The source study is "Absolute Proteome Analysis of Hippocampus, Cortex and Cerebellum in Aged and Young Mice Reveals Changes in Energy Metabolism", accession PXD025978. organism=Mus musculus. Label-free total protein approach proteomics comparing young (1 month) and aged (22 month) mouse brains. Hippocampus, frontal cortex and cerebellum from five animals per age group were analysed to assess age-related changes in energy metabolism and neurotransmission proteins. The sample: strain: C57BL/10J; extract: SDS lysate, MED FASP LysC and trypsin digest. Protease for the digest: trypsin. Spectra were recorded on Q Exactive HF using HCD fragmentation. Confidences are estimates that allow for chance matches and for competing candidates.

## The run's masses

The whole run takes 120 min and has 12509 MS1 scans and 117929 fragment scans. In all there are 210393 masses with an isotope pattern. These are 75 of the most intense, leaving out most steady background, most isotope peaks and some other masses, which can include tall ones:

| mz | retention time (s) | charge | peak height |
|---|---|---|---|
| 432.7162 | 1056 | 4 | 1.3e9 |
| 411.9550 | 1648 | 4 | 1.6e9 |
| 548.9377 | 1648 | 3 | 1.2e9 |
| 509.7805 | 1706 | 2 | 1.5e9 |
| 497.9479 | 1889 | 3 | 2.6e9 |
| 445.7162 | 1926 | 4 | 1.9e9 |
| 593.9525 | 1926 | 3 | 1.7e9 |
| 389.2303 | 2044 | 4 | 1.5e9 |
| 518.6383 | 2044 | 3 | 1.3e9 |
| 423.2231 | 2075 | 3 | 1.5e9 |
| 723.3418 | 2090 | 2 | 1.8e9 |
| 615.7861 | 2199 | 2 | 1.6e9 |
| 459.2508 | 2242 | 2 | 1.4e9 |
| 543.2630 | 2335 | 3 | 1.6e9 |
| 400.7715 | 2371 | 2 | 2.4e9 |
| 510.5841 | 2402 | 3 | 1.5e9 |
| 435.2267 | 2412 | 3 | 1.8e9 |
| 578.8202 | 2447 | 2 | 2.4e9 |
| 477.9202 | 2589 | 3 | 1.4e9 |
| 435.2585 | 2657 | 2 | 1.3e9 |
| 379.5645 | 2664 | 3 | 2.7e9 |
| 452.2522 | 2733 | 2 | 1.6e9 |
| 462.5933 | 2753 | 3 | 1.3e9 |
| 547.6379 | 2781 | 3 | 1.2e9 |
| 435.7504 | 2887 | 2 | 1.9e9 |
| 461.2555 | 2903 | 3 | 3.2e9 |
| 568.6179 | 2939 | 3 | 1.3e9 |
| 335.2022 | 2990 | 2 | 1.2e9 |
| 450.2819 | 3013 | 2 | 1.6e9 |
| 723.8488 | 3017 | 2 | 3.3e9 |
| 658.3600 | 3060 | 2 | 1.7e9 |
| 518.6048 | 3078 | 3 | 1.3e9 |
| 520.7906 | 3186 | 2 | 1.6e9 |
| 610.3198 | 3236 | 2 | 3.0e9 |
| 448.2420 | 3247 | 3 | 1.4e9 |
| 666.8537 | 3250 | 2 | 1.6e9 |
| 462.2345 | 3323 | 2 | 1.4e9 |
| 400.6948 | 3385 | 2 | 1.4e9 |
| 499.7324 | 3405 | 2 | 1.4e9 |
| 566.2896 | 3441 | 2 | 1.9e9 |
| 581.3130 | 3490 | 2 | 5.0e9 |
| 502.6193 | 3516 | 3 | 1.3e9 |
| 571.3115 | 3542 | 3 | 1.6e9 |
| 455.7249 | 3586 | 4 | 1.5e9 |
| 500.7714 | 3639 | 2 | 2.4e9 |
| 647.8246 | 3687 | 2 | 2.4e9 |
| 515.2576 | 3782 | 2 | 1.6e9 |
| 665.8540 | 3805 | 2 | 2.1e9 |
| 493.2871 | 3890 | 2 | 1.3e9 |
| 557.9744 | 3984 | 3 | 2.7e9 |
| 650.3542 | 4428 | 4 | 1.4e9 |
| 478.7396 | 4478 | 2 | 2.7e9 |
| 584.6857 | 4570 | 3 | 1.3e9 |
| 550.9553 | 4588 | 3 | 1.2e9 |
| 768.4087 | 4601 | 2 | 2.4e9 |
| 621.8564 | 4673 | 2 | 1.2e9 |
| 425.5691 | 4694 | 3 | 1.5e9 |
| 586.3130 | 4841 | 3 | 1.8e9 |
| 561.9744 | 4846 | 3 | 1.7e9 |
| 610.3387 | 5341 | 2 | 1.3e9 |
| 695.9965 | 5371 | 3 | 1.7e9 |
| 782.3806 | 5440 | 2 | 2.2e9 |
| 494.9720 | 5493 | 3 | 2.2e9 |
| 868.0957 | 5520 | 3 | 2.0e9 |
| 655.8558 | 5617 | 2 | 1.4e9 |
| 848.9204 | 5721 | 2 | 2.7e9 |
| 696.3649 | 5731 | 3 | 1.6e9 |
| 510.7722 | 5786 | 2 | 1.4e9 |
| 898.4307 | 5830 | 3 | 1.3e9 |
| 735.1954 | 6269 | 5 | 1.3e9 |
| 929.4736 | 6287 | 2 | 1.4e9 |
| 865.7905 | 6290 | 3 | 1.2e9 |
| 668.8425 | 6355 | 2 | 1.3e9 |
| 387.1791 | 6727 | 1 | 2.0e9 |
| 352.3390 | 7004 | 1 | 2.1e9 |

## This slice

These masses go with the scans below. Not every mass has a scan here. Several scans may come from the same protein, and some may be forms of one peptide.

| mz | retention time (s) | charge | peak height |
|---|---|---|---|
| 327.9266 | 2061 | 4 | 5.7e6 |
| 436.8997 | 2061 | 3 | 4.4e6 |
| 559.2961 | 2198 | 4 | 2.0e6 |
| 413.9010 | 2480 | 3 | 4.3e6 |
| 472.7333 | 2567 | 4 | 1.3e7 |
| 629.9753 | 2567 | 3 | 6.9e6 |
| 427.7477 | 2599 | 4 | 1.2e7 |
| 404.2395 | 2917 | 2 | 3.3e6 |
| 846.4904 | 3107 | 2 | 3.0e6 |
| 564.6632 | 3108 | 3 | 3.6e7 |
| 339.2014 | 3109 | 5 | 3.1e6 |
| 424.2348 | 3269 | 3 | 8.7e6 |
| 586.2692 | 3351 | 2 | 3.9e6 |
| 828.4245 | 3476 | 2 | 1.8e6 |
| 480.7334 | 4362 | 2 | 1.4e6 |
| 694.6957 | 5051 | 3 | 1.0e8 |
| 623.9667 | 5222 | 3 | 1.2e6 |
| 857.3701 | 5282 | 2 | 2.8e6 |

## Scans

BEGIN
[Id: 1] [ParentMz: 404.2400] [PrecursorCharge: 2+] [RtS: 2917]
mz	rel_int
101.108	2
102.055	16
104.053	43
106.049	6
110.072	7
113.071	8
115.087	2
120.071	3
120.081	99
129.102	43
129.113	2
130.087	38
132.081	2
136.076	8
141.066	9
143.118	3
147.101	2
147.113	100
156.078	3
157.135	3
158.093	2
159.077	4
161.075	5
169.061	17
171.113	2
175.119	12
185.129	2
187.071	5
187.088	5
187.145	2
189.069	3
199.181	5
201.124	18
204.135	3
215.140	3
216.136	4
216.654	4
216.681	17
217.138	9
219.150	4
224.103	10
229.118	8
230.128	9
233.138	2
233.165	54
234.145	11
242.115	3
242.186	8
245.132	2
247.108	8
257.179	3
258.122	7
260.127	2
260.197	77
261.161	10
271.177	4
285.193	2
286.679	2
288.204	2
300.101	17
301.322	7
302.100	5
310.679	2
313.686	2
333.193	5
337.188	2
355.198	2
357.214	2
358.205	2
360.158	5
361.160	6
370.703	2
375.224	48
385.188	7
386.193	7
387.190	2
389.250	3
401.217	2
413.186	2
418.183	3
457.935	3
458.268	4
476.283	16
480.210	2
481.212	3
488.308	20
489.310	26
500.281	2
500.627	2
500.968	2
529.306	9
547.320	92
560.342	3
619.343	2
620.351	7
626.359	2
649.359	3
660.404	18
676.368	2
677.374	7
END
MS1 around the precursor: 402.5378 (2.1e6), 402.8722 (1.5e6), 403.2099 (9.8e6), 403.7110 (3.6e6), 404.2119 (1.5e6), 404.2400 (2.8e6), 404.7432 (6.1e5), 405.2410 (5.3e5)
Peak assignments: 120.081 is imm F, 129.113 is imm R, 158.093 is y1-NH3, 175.119 is y1, 233.165 is a2, 261.161 is b2, 271.177 is y2-NH3, 288.204 is y2, 389.250 is y3, 401.217 is b4-H2O, 458.268 is y4-H2O, 476.283 is y4, 529.306 is y5-H2O, 547.320 is y5, 660.404 is y6
First choice: FLASTLR
ID confidence: almost certain
Other candidates: none
From: NACHT and WD repeat domain-containing protein 2 (Nwd2, Q6P5U7)

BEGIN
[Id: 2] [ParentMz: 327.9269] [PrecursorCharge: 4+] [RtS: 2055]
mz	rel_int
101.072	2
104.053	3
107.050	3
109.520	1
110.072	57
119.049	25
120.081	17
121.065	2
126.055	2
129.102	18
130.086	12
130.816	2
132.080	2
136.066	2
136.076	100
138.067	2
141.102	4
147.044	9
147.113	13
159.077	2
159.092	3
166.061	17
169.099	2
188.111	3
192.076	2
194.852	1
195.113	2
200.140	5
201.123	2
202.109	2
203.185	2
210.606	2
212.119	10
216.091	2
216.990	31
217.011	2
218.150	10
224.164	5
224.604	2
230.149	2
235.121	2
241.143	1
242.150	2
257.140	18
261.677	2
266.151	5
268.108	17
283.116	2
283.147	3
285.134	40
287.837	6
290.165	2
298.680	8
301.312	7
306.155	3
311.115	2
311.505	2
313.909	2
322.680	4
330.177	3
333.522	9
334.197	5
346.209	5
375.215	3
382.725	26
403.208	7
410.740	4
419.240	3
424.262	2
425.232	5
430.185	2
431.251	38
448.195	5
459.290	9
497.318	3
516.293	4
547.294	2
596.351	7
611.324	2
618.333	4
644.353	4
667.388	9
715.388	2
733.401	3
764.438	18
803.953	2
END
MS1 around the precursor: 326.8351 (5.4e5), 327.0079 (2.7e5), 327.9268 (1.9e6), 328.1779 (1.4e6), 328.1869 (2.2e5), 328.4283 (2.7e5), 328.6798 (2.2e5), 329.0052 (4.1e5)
Peak assignments: 101.072 is imm Q, 110.072 is imm H, 120.081 is imm F, 129.102 is y1-H2O, 130.086 is y1-NH3, 136.076 is imm Y, 141.102 is int PA-CO, 147.113 is y1, 169.099 is int PA, 195.113 is int PP, 200.140 is y2-H2O, 201.123 is y2-NH3, 218.150 is y2, 224.604 is b3++, 230.149 is y4++, 235.121 is int HP, 242.150 is int LQ, 257.140 is int FH-CO, 266.151 is int PPA, 283.147 is a2, 285.134 is int FH, 287.837 is y8+++, 290.165 is y5-NH3++, 298.680 is y5++, 306.155 is int PAH, 333.522 is y9+++, 334.197 is y6++, 346.209 is y3, 382.725 is y7++, 403.208 is int HPPA, 419.240 is int PAHL, 430.185 is b3-H2O, 431.251 is y8++, 448.195 is b3, 459.290 is y4, 516.293 is int PPAHL, 547.294 is int PAHLQ, 596.351 is y5, 618.333 is int PAHLQA, 644.353 is int PPAHLQ, 667.388 is y6, 764.438 is y7
First choice: YFHPPAHLQAK
ID confidence: almost certain
Other candidates: none
From: Muscleblind-like protein 2 (Mbnl2, Q8C181) (or a close relative)

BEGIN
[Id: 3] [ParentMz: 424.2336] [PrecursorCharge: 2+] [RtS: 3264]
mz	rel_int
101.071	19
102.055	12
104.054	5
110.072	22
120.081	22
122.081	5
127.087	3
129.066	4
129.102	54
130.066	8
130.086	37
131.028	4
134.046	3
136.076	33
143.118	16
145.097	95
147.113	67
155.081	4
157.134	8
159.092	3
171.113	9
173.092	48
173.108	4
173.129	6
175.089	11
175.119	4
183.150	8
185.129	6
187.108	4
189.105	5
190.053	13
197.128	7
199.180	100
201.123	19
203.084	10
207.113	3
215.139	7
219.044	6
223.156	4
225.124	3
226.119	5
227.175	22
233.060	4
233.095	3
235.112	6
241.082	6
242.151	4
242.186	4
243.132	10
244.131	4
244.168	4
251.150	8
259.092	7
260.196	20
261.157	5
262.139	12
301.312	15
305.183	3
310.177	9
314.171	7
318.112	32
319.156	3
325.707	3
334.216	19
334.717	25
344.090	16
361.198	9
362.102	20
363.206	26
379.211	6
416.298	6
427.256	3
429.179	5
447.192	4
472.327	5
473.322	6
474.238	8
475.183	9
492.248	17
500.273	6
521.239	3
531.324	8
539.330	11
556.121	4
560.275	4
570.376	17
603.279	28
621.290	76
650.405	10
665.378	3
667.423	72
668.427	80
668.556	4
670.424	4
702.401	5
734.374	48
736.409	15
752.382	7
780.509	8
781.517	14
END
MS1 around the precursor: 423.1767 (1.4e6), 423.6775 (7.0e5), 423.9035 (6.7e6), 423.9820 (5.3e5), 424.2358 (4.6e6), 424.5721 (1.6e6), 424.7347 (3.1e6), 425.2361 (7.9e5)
Peak assignments: 102.055 is imm E, 129.102 is y1-H2O, 130.086 is y1-NH3, 147.113 is y1, 199.180 is a2, 227.175 is b2, 242.186 is y2-H2O, 260.196 is y2, 344.090 is int EEC-H2O, 362.102 is int EEC, 363.206 is y3, 474.238 is y4-H2O, 475.183 is int LEEC, 492.248 is y4, 603.279 is y5-H2O, 621.290 is y5, 734.374 is y6
First choice: LLEECLK
ID confidence: almost certain
Other candidates: none
From: NACHT and WD repeat domain-containing protein 2 (Nwd2, Q6P5U7)

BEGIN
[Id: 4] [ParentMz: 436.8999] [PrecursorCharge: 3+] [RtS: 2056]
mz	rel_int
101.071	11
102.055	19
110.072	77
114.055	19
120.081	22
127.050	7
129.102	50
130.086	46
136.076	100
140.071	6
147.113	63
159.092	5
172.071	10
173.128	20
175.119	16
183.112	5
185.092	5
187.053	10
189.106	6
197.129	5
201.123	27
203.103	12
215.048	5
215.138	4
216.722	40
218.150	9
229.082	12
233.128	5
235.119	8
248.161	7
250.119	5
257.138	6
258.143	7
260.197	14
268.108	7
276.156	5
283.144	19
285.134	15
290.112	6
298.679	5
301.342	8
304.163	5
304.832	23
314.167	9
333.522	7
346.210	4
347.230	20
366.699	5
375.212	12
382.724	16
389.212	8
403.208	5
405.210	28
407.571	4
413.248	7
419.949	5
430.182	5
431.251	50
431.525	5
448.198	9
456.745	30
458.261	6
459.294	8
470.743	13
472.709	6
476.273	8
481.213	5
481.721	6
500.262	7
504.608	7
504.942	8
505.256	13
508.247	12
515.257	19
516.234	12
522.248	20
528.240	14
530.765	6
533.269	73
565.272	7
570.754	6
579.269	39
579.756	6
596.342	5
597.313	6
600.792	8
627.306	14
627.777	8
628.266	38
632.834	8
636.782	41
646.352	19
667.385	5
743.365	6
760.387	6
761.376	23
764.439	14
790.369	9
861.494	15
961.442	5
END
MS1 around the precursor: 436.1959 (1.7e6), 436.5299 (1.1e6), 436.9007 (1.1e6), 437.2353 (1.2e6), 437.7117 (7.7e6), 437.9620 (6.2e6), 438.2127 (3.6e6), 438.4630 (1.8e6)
Same neutral mass as scan 2, in a different charge state and at about the same time. Recurring here: scan 2's y3, y4, y5++, y6, y7, y7++, y8++ and y9+++.
Peak assignments: 101.071 is imm Q, 110.072 is imm H, 120.081 is imm F, 129.102 is y1-H2O, 130.086 is y1-NH3, 136.076 is imm Y, 147.113 is y1, 201.123 is y2-NH3, 218.150 is y2, 283.144 is a2, 298.679 is y5++, 333.522 is y9+++, 346.210 is y3, 382.724 is y7++, 403.208 is int HPPA, 431.251 is y8++, 448.198 is b3, 459.294 is y4, 667.385 is y6, 764.439 is y7, 861.494 is y8
First choice: YFHPPAHLQAK
ID confidence: almost certain
Other candidates: none
From: Muscleblind-like protein 2 (Mbnl2, Q8C181) (or a close relative)
Likely interfering peptide: ECIGNYVDHEK, charge 3, m/z 436.20; its peaks: 276.156 is y2, 528.240 is y4, 627.306 is y5, 790.369 is y6, 961.442 is y8

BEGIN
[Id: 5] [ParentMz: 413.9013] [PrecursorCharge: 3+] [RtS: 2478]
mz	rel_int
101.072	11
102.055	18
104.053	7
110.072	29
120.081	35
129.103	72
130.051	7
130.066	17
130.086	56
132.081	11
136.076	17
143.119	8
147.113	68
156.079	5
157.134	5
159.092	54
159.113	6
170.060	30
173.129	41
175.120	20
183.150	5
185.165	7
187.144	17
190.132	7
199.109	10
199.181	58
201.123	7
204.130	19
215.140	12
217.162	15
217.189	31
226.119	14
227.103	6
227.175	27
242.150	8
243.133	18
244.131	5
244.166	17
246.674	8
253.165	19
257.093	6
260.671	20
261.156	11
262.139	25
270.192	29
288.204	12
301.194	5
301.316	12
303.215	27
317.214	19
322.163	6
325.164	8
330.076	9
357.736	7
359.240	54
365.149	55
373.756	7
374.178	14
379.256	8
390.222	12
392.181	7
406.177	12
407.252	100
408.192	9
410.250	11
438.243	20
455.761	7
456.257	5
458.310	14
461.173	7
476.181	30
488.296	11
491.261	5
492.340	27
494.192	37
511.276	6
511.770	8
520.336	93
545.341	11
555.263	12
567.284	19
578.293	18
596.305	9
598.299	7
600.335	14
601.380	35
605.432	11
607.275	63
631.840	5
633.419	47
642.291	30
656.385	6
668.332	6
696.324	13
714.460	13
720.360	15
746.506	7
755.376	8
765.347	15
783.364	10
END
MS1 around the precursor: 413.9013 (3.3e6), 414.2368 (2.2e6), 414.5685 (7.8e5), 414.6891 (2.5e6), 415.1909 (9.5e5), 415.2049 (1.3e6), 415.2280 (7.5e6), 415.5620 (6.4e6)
Peak assignments: 102.055 is imm E, 110.072 is imm H, 129.103 is y1-H2O, 130.086 is y1-NH3, 147.113 is y1, 204.130 is b3++, 244.131 is y2-H2O, 253.165 is b2-NH3, 260.671 is b4++, 262.139 is y2, 270.192 is b2, 317.214 is b5++, 365.149 is y3, 373.756 is b6++, 379.256 is a3, 390.222 is b3-NH3, 407.252 is b3, 461.173 is int LECD, 476.181 is y4-H2O, 492.340 is a4, 494.192 is y4, 520.336 is b4, 607.275 is y5, 633.419 is b5, 720.360 is y6, 746.506 is b6
First choice: LRHLLLECDK
ID confidence: almost certain
Other candidates: none
From: NACHT and WD repeat domain-containing protein 2 (Nwd2, Q6P5U7)

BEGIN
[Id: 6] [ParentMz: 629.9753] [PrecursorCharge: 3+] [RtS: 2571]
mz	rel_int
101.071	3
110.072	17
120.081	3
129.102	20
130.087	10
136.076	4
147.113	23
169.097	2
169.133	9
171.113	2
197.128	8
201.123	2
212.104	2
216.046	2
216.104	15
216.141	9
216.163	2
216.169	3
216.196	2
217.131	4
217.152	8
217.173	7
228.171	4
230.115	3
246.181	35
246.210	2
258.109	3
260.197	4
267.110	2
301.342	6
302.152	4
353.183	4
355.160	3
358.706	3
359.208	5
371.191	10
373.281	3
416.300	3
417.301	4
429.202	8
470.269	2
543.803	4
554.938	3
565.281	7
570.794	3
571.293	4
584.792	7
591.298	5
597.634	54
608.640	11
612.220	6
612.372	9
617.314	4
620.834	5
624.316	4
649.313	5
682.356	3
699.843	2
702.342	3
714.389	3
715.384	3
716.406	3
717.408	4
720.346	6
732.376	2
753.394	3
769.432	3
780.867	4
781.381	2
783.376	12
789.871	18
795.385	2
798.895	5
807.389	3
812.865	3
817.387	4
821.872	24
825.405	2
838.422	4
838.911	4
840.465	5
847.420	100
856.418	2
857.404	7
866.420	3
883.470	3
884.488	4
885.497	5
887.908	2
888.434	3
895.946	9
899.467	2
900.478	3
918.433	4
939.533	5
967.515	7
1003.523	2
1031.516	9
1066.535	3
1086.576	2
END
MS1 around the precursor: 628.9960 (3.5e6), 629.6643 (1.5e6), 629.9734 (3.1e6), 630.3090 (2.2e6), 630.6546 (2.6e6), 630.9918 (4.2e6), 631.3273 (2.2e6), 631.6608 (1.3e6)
Peak assignments: 110.072 is imm H, 129.102 is y1-H2O, 130.087 is y1-NH3, 147.113 is y1, 171.113 is b2, 228.171 is y2-H2O, 246.181 is y2, 429.202 is y7++, 584.792 is b10++, 591.298 is y5, 608.640 is p-CH4SO+++, 649.313 is b11++, 699.843 is b12++, 720.346 is y6, 812.865 is b14-H2O++, 817.387 is b7, 821.872 is b14++, 857.404 is y7, 887.908 is y15++, 918.433 is b8, 967.515 is b9-CH4SO, 1003.523 is a9, 1031.516 is b9
First choice: LGLM[+15.9949]RDDTLHETEDVK
ID confidence: almost certain
Other candidates: none
From: Cytochrome b-c1 complex subunit 7 (Uqcrb, Q9D855)

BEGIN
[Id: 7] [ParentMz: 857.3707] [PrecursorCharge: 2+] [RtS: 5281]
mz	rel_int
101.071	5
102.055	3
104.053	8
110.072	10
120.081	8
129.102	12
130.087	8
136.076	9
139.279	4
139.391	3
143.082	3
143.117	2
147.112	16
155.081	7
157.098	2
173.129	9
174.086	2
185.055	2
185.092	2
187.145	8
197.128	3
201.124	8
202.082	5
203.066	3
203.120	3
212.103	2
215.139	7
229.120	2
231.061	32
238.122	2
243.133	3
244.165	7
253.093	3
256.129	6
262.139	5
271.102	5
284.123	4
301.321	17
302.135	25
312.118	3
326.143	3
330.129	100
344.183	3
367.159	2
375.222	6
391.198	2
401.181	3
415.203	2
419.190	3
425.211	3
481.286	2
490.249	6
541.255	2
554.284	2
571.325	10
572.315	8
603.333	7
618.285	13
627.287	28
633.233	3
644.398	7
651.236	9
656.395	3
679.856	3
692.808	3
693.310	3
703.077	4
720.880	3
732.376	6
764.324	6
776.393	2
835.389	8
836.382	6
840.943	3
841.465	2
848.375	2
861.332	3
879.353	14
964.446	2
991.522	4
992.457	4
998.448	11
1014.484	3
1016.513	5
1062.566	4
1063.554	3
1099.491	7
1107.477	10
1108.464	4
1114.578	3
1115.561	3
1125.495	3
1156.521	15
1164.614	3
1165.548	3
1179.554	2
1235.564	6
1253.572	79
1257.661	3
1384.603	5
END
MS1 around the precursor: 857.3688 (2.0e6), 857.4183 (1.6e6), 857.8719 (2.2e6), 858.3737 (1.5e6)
Peak assignments: 102.055 is imm E, 104.053 is imm M, 129.102 is y1-H2O, 130.087 is y1-NH3, 136.076 is imm Y, 147.112 is y1, 155.081 is int PG, 201.124 is int ID-CO, 203.066 is a2, 215.139 is int EI-CO, 229.120 is int ID, 231.061 is b2, 243.133 is int EI, 256.129 is int PGT, 262.139 is y2, 302.135 is a3, 312.118 is b3-H2O, 330.129 is b3, 375.222 is y3, 419.190 is int PGTY, 490.249 is y4, 603.333 is y5, 618.285 is y11-H2O++, 627.287 is y11++, 692.808 is y12++, 693.310 is y12++ 13C, 732.376 is y6, 835.389 is y7, 879.353 is b8, 998.448 is y8, 1099.491 is y9, 1156.521 is y10, 1235.564 is y11-H2O, 1253.572 is y11, 1384.603 is y12
First choice: DDVMPGTYCEIDLDK
ID confidence: almost certain
Other candidates: none
From: Transmembrane 9 superfamily member 3 (Tm9sf3, Q9ET30)

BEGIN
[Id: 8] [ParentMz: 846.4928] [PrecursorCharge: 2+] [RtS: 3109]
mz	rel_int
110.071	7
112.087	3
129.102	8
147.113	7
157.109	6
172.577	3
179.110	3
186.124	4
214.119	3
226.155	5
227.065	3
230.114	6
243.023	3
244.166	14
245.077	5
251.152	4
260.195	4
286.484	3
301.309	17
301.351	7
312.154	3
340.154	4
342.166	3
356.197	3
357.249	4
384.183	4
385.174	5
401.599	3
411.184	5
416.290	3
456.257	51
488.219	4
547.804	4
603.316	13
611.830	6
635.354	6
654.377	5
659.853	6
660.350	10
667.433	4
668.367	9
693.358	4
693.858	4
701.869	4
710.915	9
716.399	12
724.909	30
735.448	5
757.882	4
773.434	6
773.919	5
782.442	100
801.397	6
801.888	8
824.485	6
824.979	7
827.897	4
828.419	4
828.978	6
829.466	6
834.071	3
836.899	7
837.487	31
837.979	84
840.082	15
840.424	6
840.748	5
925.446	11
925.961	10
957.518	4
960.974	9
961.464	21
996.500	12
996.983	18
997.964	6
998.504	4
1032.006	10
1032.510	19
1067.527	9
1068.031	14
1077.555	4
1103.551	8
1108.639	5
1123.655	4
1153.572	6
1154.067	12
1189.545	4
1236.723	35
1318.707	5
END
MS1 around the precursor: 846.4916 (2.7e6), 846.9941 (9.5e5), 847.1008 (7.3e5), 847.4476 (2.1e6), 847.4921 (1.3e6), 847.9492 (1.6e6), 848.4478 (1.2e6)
Peak assignments: 110.071 is imm H, 112.087 is imm R-NH3, 129.102 is y1-H2O, 147.113 is y1, 226.155 is y2-H2O, 244.166 is y2, 357.249 is y3, 456.257 is b4, 547.804 is b9++, 603.316 is b10-NH3++, 611.830 is b10++, 659.853 is b11-NH3++, 668.367 is b11++, 716.399 is b12-NH3++, 724.909 is b12++, 735.448 is y6, 773.434 is b13++, 837.487 is p-H2O++, 837.979 is p-NH3++, 957.518 is b8, 1077.555 is b9-NH3, 1123.655 is y9, 1236.723 is y10, 1318.707 is b11-NH3
First choice: RALDLTMRHQILPK
ID confidence: almost certain
Other candidates: none
From: Cytochrome b-c1 complex subunit 7 (Uqcrb, Q9D855)

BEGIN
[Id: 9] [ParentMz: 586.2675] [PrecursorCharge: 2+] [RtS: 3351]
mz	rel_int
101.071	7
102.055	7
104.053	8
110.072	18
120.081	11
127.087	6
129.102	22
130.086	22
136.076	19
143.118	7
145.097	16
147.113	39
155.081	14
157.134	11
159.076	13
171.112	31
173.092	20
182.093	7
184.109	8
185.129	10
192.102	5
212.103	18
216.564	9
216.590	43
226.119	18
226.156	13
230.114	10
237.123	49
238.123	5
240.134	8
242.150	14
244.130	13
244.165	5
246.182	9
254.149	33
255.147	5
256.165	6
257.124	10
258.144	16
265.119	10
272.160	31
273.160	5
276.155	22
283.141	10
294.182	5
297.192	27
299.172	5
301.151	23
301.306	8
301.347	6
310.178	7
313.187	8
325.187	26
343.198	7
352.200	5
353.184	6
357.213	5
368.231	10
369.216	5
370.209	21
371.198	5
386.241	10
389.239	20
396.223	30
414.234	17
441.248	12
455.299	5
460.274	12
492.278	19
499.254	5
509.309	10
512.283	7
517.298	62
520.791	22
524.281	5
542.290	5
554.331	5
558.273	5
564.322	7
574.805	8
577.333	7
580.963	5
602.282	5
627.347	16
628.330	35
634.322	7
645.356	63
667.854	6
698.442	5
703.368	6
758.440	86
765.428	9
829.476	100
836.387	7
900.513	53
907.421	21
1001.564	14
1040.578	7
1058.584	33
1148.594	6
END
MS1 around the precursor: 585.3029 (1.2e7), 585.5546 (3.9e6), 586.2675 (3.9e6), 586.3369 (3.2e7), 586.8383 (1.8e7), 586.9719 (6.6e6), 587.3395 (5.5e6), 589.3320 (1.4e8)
Peak assignments: 102.055 is imm E, 120.081 is imm F, 129.102 is y1-H2O, 130.086 is y1-NH3, 136.076 is imm Y, 147.113 is y1, 237.123 is a2, 265.119 is b2, 310.178 is y2, 602.282 is y4, 836.387 is y6, 907.421 is y7
First choice: TYASFYEYK
ID confidence: highly likely
Other candidates: none
From: NACHT and WD repeat domain-containing protein 2 (Nwd2, Q6P5U7)

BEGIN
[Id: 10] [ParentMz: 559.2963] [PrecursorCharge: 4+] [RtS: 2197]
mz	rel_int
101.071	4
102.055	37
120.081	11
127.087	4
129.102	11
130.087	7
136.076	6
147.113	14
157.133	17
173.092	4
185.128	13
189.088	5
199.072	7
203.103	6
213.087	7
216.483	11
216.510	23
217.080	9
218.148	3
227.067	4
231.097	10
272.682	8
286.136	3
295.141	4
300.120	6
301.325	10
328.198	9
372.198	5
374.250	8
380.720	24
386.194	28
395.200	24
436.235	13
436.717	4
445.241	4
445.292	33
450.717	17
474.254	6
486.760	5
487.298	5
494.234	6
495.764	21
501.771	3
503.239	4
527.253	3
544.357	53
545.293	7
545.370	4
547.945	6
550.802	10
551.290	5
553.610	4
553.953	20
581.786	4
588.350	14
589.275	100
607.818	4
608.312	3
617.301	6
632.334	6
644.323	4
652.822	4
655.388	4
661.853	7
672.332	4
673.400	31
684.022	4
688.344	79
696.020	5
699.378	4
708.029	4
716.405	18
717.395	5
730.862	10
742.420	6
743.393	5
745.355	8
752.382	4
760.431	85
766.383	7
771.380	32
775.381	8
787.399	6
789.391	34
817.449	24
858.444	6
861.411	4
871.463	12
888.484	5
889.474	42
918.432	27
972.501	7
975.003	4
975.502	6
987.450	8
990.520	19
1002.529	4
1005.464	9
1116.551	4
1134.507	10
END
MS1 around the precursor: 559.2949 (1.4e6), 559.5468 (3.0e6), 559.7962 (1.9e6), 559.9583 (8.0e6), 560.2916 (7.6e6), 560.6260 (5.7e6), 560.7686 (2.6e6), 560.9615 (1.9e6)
Peak assignments: 101.071 is imm Q, 120.081 is imm F, 129.102 is y1-H2O, 130.087 is y1-NH3, 147.113 is y1, 157.133 is a2, 185.128 is b2, 436.235 is y8-NH3++, 487.298 is y4, 501.771 is y9++, 550.802 is b10-H2O++, 551.290 is b10-NH3++, 588.350 is y5, 607.818 is b11-H2O++, 608.312 is b11-NH3++, 632.334 is y11++, 684.022 is y18+++, 699.378 is y6-NH3, 716.405 is y6, 817.449 is y7, 858.444 is b8, 871.463 is y8-NH3, 888.484 is y8, 975.003 is y17++, 975.502 is y17++ 13C, 1002.529 is y9
First choice: IATSNSRQIFNNATQTSRPK
ID confidence: almost certain
Other candidates: none
From: NACHT and WD repeat domain-containing protein 2 (Nwd2, Q6P5U7)
Likely interfering peptide: RLCTDVTESEVARAK, charge 3, m/z 559.96; its peaks: 218.148 is y2, 374.250 is y3, 544.357 is y5, 589.275 is b5, 673.400 is y6, 688.344 is b6, 760.431 is y7, 789.391 is b7, 889.474 is y8, 918.432 is b8, 990.520 is y9, 1005.464 is b9, 1134.507 is b10

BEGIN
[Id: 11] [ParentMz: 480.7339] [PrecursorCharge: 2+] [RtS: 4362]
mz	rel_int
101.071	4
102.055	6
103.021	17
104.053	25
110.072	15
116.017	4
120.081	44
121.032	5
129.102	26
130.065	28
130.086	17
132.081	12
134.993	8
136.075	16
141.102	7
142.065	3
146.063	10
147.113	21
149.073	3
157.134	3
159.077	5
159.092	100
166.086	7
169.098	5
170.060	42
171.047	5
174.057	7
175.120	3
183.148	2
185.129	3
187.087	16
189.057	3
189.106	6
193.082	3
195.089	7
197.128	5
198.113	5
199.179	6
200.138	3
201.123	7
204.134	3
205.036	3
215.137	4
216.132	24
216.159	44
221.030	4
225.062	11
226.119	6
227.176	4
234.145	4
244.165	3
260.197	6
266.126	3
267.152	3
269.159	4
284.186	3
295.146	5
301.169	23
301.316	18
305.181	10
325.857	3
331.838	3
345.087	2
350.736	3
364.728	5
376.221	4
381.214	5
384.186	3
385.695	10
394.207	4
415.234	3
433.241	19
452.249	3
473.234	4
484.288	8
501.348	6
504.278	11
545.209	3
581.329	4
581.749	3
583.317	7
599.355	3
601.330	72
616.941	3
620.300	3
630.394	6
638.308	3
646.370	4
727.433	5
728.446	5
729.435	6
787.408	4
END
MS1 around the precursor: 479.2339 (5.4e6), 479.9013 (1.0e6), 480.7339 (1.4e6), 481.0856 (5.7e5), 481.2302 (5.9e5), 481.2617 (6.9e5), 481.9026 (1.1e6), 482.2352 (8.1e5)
Peak assignments: 104.053 is imm M, 129.102 is y1-H2O, 130.086 is y1-NH3, 146.063 is a1, 147.113 is y1, 159.092 is imm W, 174.057 is b1, 226.119 is int PAG, 301.169 is y7++, 305.181 is y3, 376.221 is y4, 385.695 is y8-NH3++, 394.207 is y8++, 415.234 is y5-H2O, 433.241 is y5, 504.278 is y6, 583.317 is y7-H2O, 601.330 is y7, 787.408 is y8
First choice: [+42.0106]-MWPAGAGTK
ID confidence: almost certain
Other candidates: none
From: NACHT and WD repeat domain-containing protein 2 (Nwd2, Q6P5U7)

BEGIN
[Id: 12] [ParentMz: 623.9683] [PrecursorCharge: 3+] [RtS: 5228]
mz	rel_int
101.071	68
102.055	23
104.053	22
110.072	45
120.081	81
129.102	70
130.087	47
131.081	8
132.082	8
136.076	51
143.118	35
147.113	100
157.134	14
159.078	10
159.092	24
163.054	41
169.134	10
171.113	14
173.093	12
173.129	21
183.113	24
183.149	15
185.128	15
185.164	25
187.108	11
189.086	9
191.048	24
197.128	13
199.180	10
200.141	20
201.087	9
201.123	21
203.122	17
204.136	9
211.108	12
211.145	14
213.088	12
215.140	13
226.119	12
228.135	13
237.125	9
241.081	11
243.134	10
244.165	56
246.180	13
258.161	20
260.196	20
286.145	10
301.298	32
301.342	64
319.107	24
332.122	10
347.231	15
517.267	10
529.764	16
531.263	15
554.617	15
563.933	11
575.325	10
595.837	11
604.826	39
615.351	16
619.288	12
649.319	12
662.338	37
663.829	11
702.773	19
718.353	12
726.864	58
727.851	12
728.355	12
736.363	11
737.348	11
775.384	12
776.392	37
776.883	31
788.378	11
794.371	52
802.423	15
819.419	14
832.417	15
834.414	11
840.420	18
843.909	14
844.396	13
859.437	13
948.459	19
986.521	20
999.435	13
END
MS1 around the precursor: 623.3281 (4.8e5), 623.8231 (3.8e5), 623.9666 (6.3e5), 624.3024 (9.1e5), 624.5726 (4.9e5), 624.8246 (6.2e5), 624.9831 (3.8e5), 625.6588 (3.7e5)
Peak assignments: 101.071 is imm Q, 102.055 is imm E, 120.081 is imm F, 129.102 is y1-H2O, 130.087 is y1-NH3, 147.113 is y1, 163.054 is a2, 191.048 is b2, 260.196 is y2, 319.107 is b3, 347.231 is y3, 604.826 is y11++, 662.338 is y12++, 718.353 is y13-NH3++, 726.864 is y13++, 776.392 is y14++, 840.420 is y15++
First choice: SCQVEN[+0.9840]GRVIACFDSLK
ID confidence: almost certain
Other candidates: none
From: Muscleblind-like protein 2 (Mbnl2, Q8C181) (or a close relative)

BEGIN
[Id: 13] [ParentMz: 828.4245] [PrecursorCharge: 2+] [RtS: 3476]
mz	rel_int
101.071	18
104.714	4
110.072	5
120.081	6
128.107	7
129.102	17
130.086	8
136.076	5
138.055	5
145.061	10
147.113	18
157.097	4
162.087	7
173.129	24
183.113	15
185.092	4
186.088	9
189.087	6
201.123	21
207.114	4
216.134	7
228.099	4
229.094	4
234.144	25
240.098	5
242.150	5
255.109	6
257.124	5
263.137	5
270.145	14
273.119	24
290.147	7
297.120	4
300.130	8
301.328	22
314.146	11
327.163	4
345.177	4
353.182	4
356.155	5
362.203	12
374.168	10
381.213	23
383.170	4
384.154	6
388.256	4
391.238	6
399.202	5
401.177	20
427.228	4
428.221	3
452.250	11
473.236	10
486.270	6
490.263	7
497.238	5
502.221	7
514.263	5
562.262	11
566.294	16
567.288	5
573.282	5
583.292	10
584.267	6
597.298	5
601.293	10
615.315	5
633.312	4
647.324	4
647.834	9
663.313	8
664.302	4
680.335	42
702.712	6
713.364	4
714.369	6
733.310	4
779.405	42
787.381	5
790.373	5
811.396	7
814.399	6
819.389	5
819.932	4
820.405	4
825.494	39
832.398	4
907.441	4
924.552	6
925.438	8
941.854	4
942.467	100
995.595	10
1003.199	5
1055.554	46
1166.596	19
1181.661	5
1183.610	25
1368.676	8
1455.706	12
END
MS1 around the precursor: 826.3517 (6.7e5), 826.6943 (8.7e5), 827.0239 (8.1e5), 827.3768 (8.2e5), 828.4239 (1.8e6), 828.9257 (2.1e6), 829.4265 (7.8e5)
Peak assignments: 101.071 is imm Q, 120.081 is imm F, 129.102 is y1-H2O, 130.086 is y1-NH3, 136.076 is imm Y, 145.061 is int SG, 147.113 is y1, 173.129 is a2, 183.113 is b2-H2O, 186.088 is int GQ, 189.087 is int TS, 201.123 is b2, 216.134 is y2-H2O, 229.094 is int NN, 234.144 is y2, 242.150 is int QI, 255.109 is int SGQ-H2O, 257.124 is int QQ, 263.137 is int YV, 270.145 is b3-H2O, 273.119 is int SGQ, 300.130 is int NNA, 314.146 is int GQQ, 327.163 is b4-H2O, 345.177 is b4, 374.168 is int TSGQ, 381.213 is y3, 401.177 is int SGQQ, 427.228 is int GQQI, 452.250 is y4, 473.236 is b5, 490.263 is int IYVN, 566.294 is y5, 584.267 is b6-NH3, 601.293 is b6, 663.313 is y6-NH3, 680.335 is y6, 779.405 is y7, 925.438 is y8-NH3, 942.467 is y8, 1055.554 is y9, 1183.610 is y10
First choice: VTSGQQIYVNNAFSK
ID confidence: almost certain
Other candidates: none
From: NACHT and WD repeat domain-containing protein 2 (Nwd2, Q6P5U7)

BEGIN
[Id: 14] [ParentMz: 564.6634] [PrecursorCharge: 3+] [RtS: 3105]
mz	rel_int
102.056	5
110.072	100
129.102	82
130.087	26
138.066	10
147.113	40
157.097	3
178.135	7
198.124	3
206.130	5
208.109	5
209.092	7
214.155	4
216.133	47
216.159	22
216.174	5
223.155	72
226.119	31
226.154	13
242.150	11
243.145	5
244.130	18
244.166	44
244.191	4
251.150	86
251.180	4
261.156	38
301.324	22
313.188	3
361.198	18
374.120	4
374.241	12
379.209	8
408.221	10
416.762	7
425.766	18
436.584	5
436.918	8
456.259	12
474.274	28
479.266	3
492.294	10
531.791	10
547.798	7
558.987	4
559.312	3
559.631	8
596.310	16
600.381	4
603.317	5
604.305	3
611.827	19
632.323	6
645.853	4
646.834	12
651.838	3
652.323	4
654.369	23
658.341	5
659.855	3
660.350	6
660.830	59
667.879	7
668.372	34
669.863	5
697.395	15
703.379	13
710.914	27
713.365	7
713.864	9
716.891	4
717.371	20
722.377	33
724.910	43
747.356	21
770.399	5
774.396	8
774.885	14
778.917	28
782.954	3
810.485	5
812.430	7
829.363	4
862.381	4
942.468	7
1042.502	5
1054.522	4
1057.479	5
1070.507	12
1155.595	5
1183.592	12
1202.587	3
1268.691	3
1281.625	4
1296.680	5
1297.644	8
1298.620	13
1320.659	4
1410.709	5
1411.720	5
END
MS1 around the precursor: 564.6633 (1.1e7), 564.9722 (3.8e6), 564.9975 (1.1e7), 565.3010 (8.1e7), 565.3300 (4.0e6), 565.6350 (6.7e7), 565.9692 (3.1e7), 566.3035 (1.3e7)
Same neutral mass as scan 8, in a different charge state and at about the same time. Recurring here: that scan's b4, b9++, b10++, b11++, b12++, y1 and y2.
Peak assignments: 110.072 is imm H, 129.102 is y1-H2O, 130.087 is y1-NH3, 147.113 is y1, 226.154 is y2-H2O, 244.166 is y2, 379.209 is int HQI, 456.259 is b4, 479.266 is b8++, 492.294 is int HQIL, 547.798 is b9++, 558.987 is p-NH3+++, 603.317 is b10-NH3++, 611.827 is b10++, 659.855 is b11-NH3++, 668.372 is b11++, 724.910 is b12++
First choice: RALDLTMRHQILPK
ID confidence: almost certain
Other candidates: none
From: Cytochrome b-c1 complex subunit 7 (Uqcrb, Q9D855)

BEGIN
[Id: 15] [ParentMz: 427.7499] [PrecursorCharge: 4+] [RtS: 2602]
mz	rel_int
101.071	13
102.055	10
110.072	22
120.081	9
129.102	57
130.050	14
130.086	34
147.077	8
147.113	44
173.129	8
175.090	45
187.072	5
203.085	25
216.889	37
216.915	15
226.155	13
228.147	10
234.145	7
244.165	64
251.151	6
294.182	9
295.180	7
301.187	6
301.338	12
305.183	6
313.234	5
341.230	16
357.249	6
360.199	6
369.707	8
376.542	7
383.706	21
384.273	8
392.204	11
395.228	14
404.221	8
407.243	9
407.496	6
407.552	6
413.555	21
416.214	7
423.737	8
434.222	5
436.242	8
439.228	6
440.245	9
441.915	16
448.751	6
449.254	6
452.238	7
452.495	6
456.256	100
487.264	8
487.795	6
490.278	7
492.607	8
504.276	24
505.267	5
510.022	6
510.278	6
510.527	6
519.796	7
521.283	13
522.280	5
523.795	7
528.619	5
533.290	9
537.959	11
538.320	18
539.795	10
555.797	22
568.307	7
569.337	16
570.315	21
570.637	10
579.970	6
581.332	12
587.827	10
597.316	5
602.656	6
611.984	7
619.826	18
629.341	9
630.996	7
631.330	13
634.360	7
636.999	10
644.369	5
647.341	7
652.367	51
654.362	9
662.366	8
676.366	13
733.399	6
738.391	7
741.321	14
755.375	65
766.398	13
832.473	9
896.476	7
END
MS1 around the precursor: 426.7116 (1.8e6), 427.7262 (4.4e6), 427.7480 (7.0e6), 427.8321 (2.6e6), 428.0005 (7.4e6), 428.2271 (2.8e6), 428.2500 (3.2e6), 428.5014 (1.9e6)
Compared with scan 8, this peptide measures about 16.00 Da heavier. The peaks in common include that scan's b4, y1, y2 and y3. Moved by the same mass, divided by the ion's charge: scan 8's b9++ to 555.797, b10++ to 619.826, b11++ to 676.366.
Peak assignments: 101.071 is imm Q, 110.072 is imm H, 129.102 is y1-H2O, 130.086 is y1-NH3, 147.113 is y1, 226.155 is y2-H2O, 228.147 is b2, 244.165 is y2, 313.234 is a3, 341.230 is b3, 357.249 is y3, 413.555 is b10+++, 439.228 is b4-NH3, 456.256 is b4, 487.264 is b8++, 487.795 is y8-CH4SO++, 519.796 is y8++, 521.283 is b13+++, 538.320 is y9-CH4SO++, 555.797 is b9++, 569.337 is b5, 570.315 is y9++, 619.826 is b10++, 652.367 is b6-H2O, 676.366 is b11++
First choice: RALDLTM[+15.9949]RHQILPK
ID confidence: highly likely
Other candidates: none
From: Cytochrome b-c1 complex subunit 7 (Uqcrb, Q9D855)

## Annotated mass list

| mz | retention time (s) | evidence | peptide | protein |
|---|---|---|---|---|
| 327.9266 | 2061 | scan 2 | YFHPPAHLQAK | Mbnl2 (or a close relative) |
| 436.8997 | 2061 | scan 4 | YFHPPAHLQAK | Mbnl2 (or a close relative) |
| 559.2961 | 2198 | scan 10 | IATSNSRQIFNNATQTSRPK | Nwd2 |
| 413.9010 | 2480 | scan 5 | LRHLLLECDK | Nwd2 |
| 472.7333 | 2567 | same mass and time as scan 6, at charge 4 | LGLM[+15.9949]RDDTLHETEDVK | Uqcrb |
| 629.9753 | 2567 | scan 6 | LGLM[+15.9949]RDDTLHETEDVK | Uqcrb |
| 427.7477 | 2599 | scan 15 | RALDLTM[+15.9949]RHQILPK | Uqcrb |
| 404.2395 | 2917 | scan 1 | FLASTLR | Nwd2 |
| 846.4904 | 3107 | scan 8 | RALDLTMRHQILPK | Uqcrb |
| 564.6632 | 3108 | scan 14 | RALDLTMRHQILPK | Uqcrb |
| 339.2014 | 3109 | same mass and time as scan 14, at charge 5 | RALDLTMRHQILPK | Uqcrb |
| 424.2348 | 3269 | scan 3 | LLEECLK | Nwd2 |
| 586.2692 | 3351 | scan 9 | TYASFYEYK | Nwd2 |
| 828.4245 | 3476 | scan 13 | VTSGQQIYVNNAFSK | Nwd2 |
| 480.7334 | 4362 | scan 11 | [+42.0106]-MWPAGAGTK | Nwd2 |
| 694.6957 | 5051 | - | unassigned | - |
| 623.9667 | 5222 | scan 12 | SCQVEN[+0.9840]GRVIACFDSLK | Mbnl2 (or a close relative) |
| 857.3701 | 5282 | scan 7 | DDVMPGTYCEIDLDK | Tm9sf3 |

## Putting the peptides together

- Scans 1, 3, 5, 9, 10, 11 and 13: 7 peptides of NACHT and WD repeat domain-containing protein 2 (Nwd2, Q6P5U7). These scans cover residues 1-9, 105-111, 382-390, 592-606, 891-897, 928-937 and 1657-1676 of its 1742 residues.
- Scans 2, 4 and 12: 2 peptides of Muscleblind-like protein 2 (Mbnl2, Q8C181). These scans cover residues 42-58 and 233-243 of its 373 residues. Each could also come from a close relative.
- Scans 6, 8, 14 and 15: 2 peptides of Cytochrome b-c1 complex subunit 7 (Uqcrb, Q9D855). These scans cover residues 30-45 and 65-78 of its 111 residues.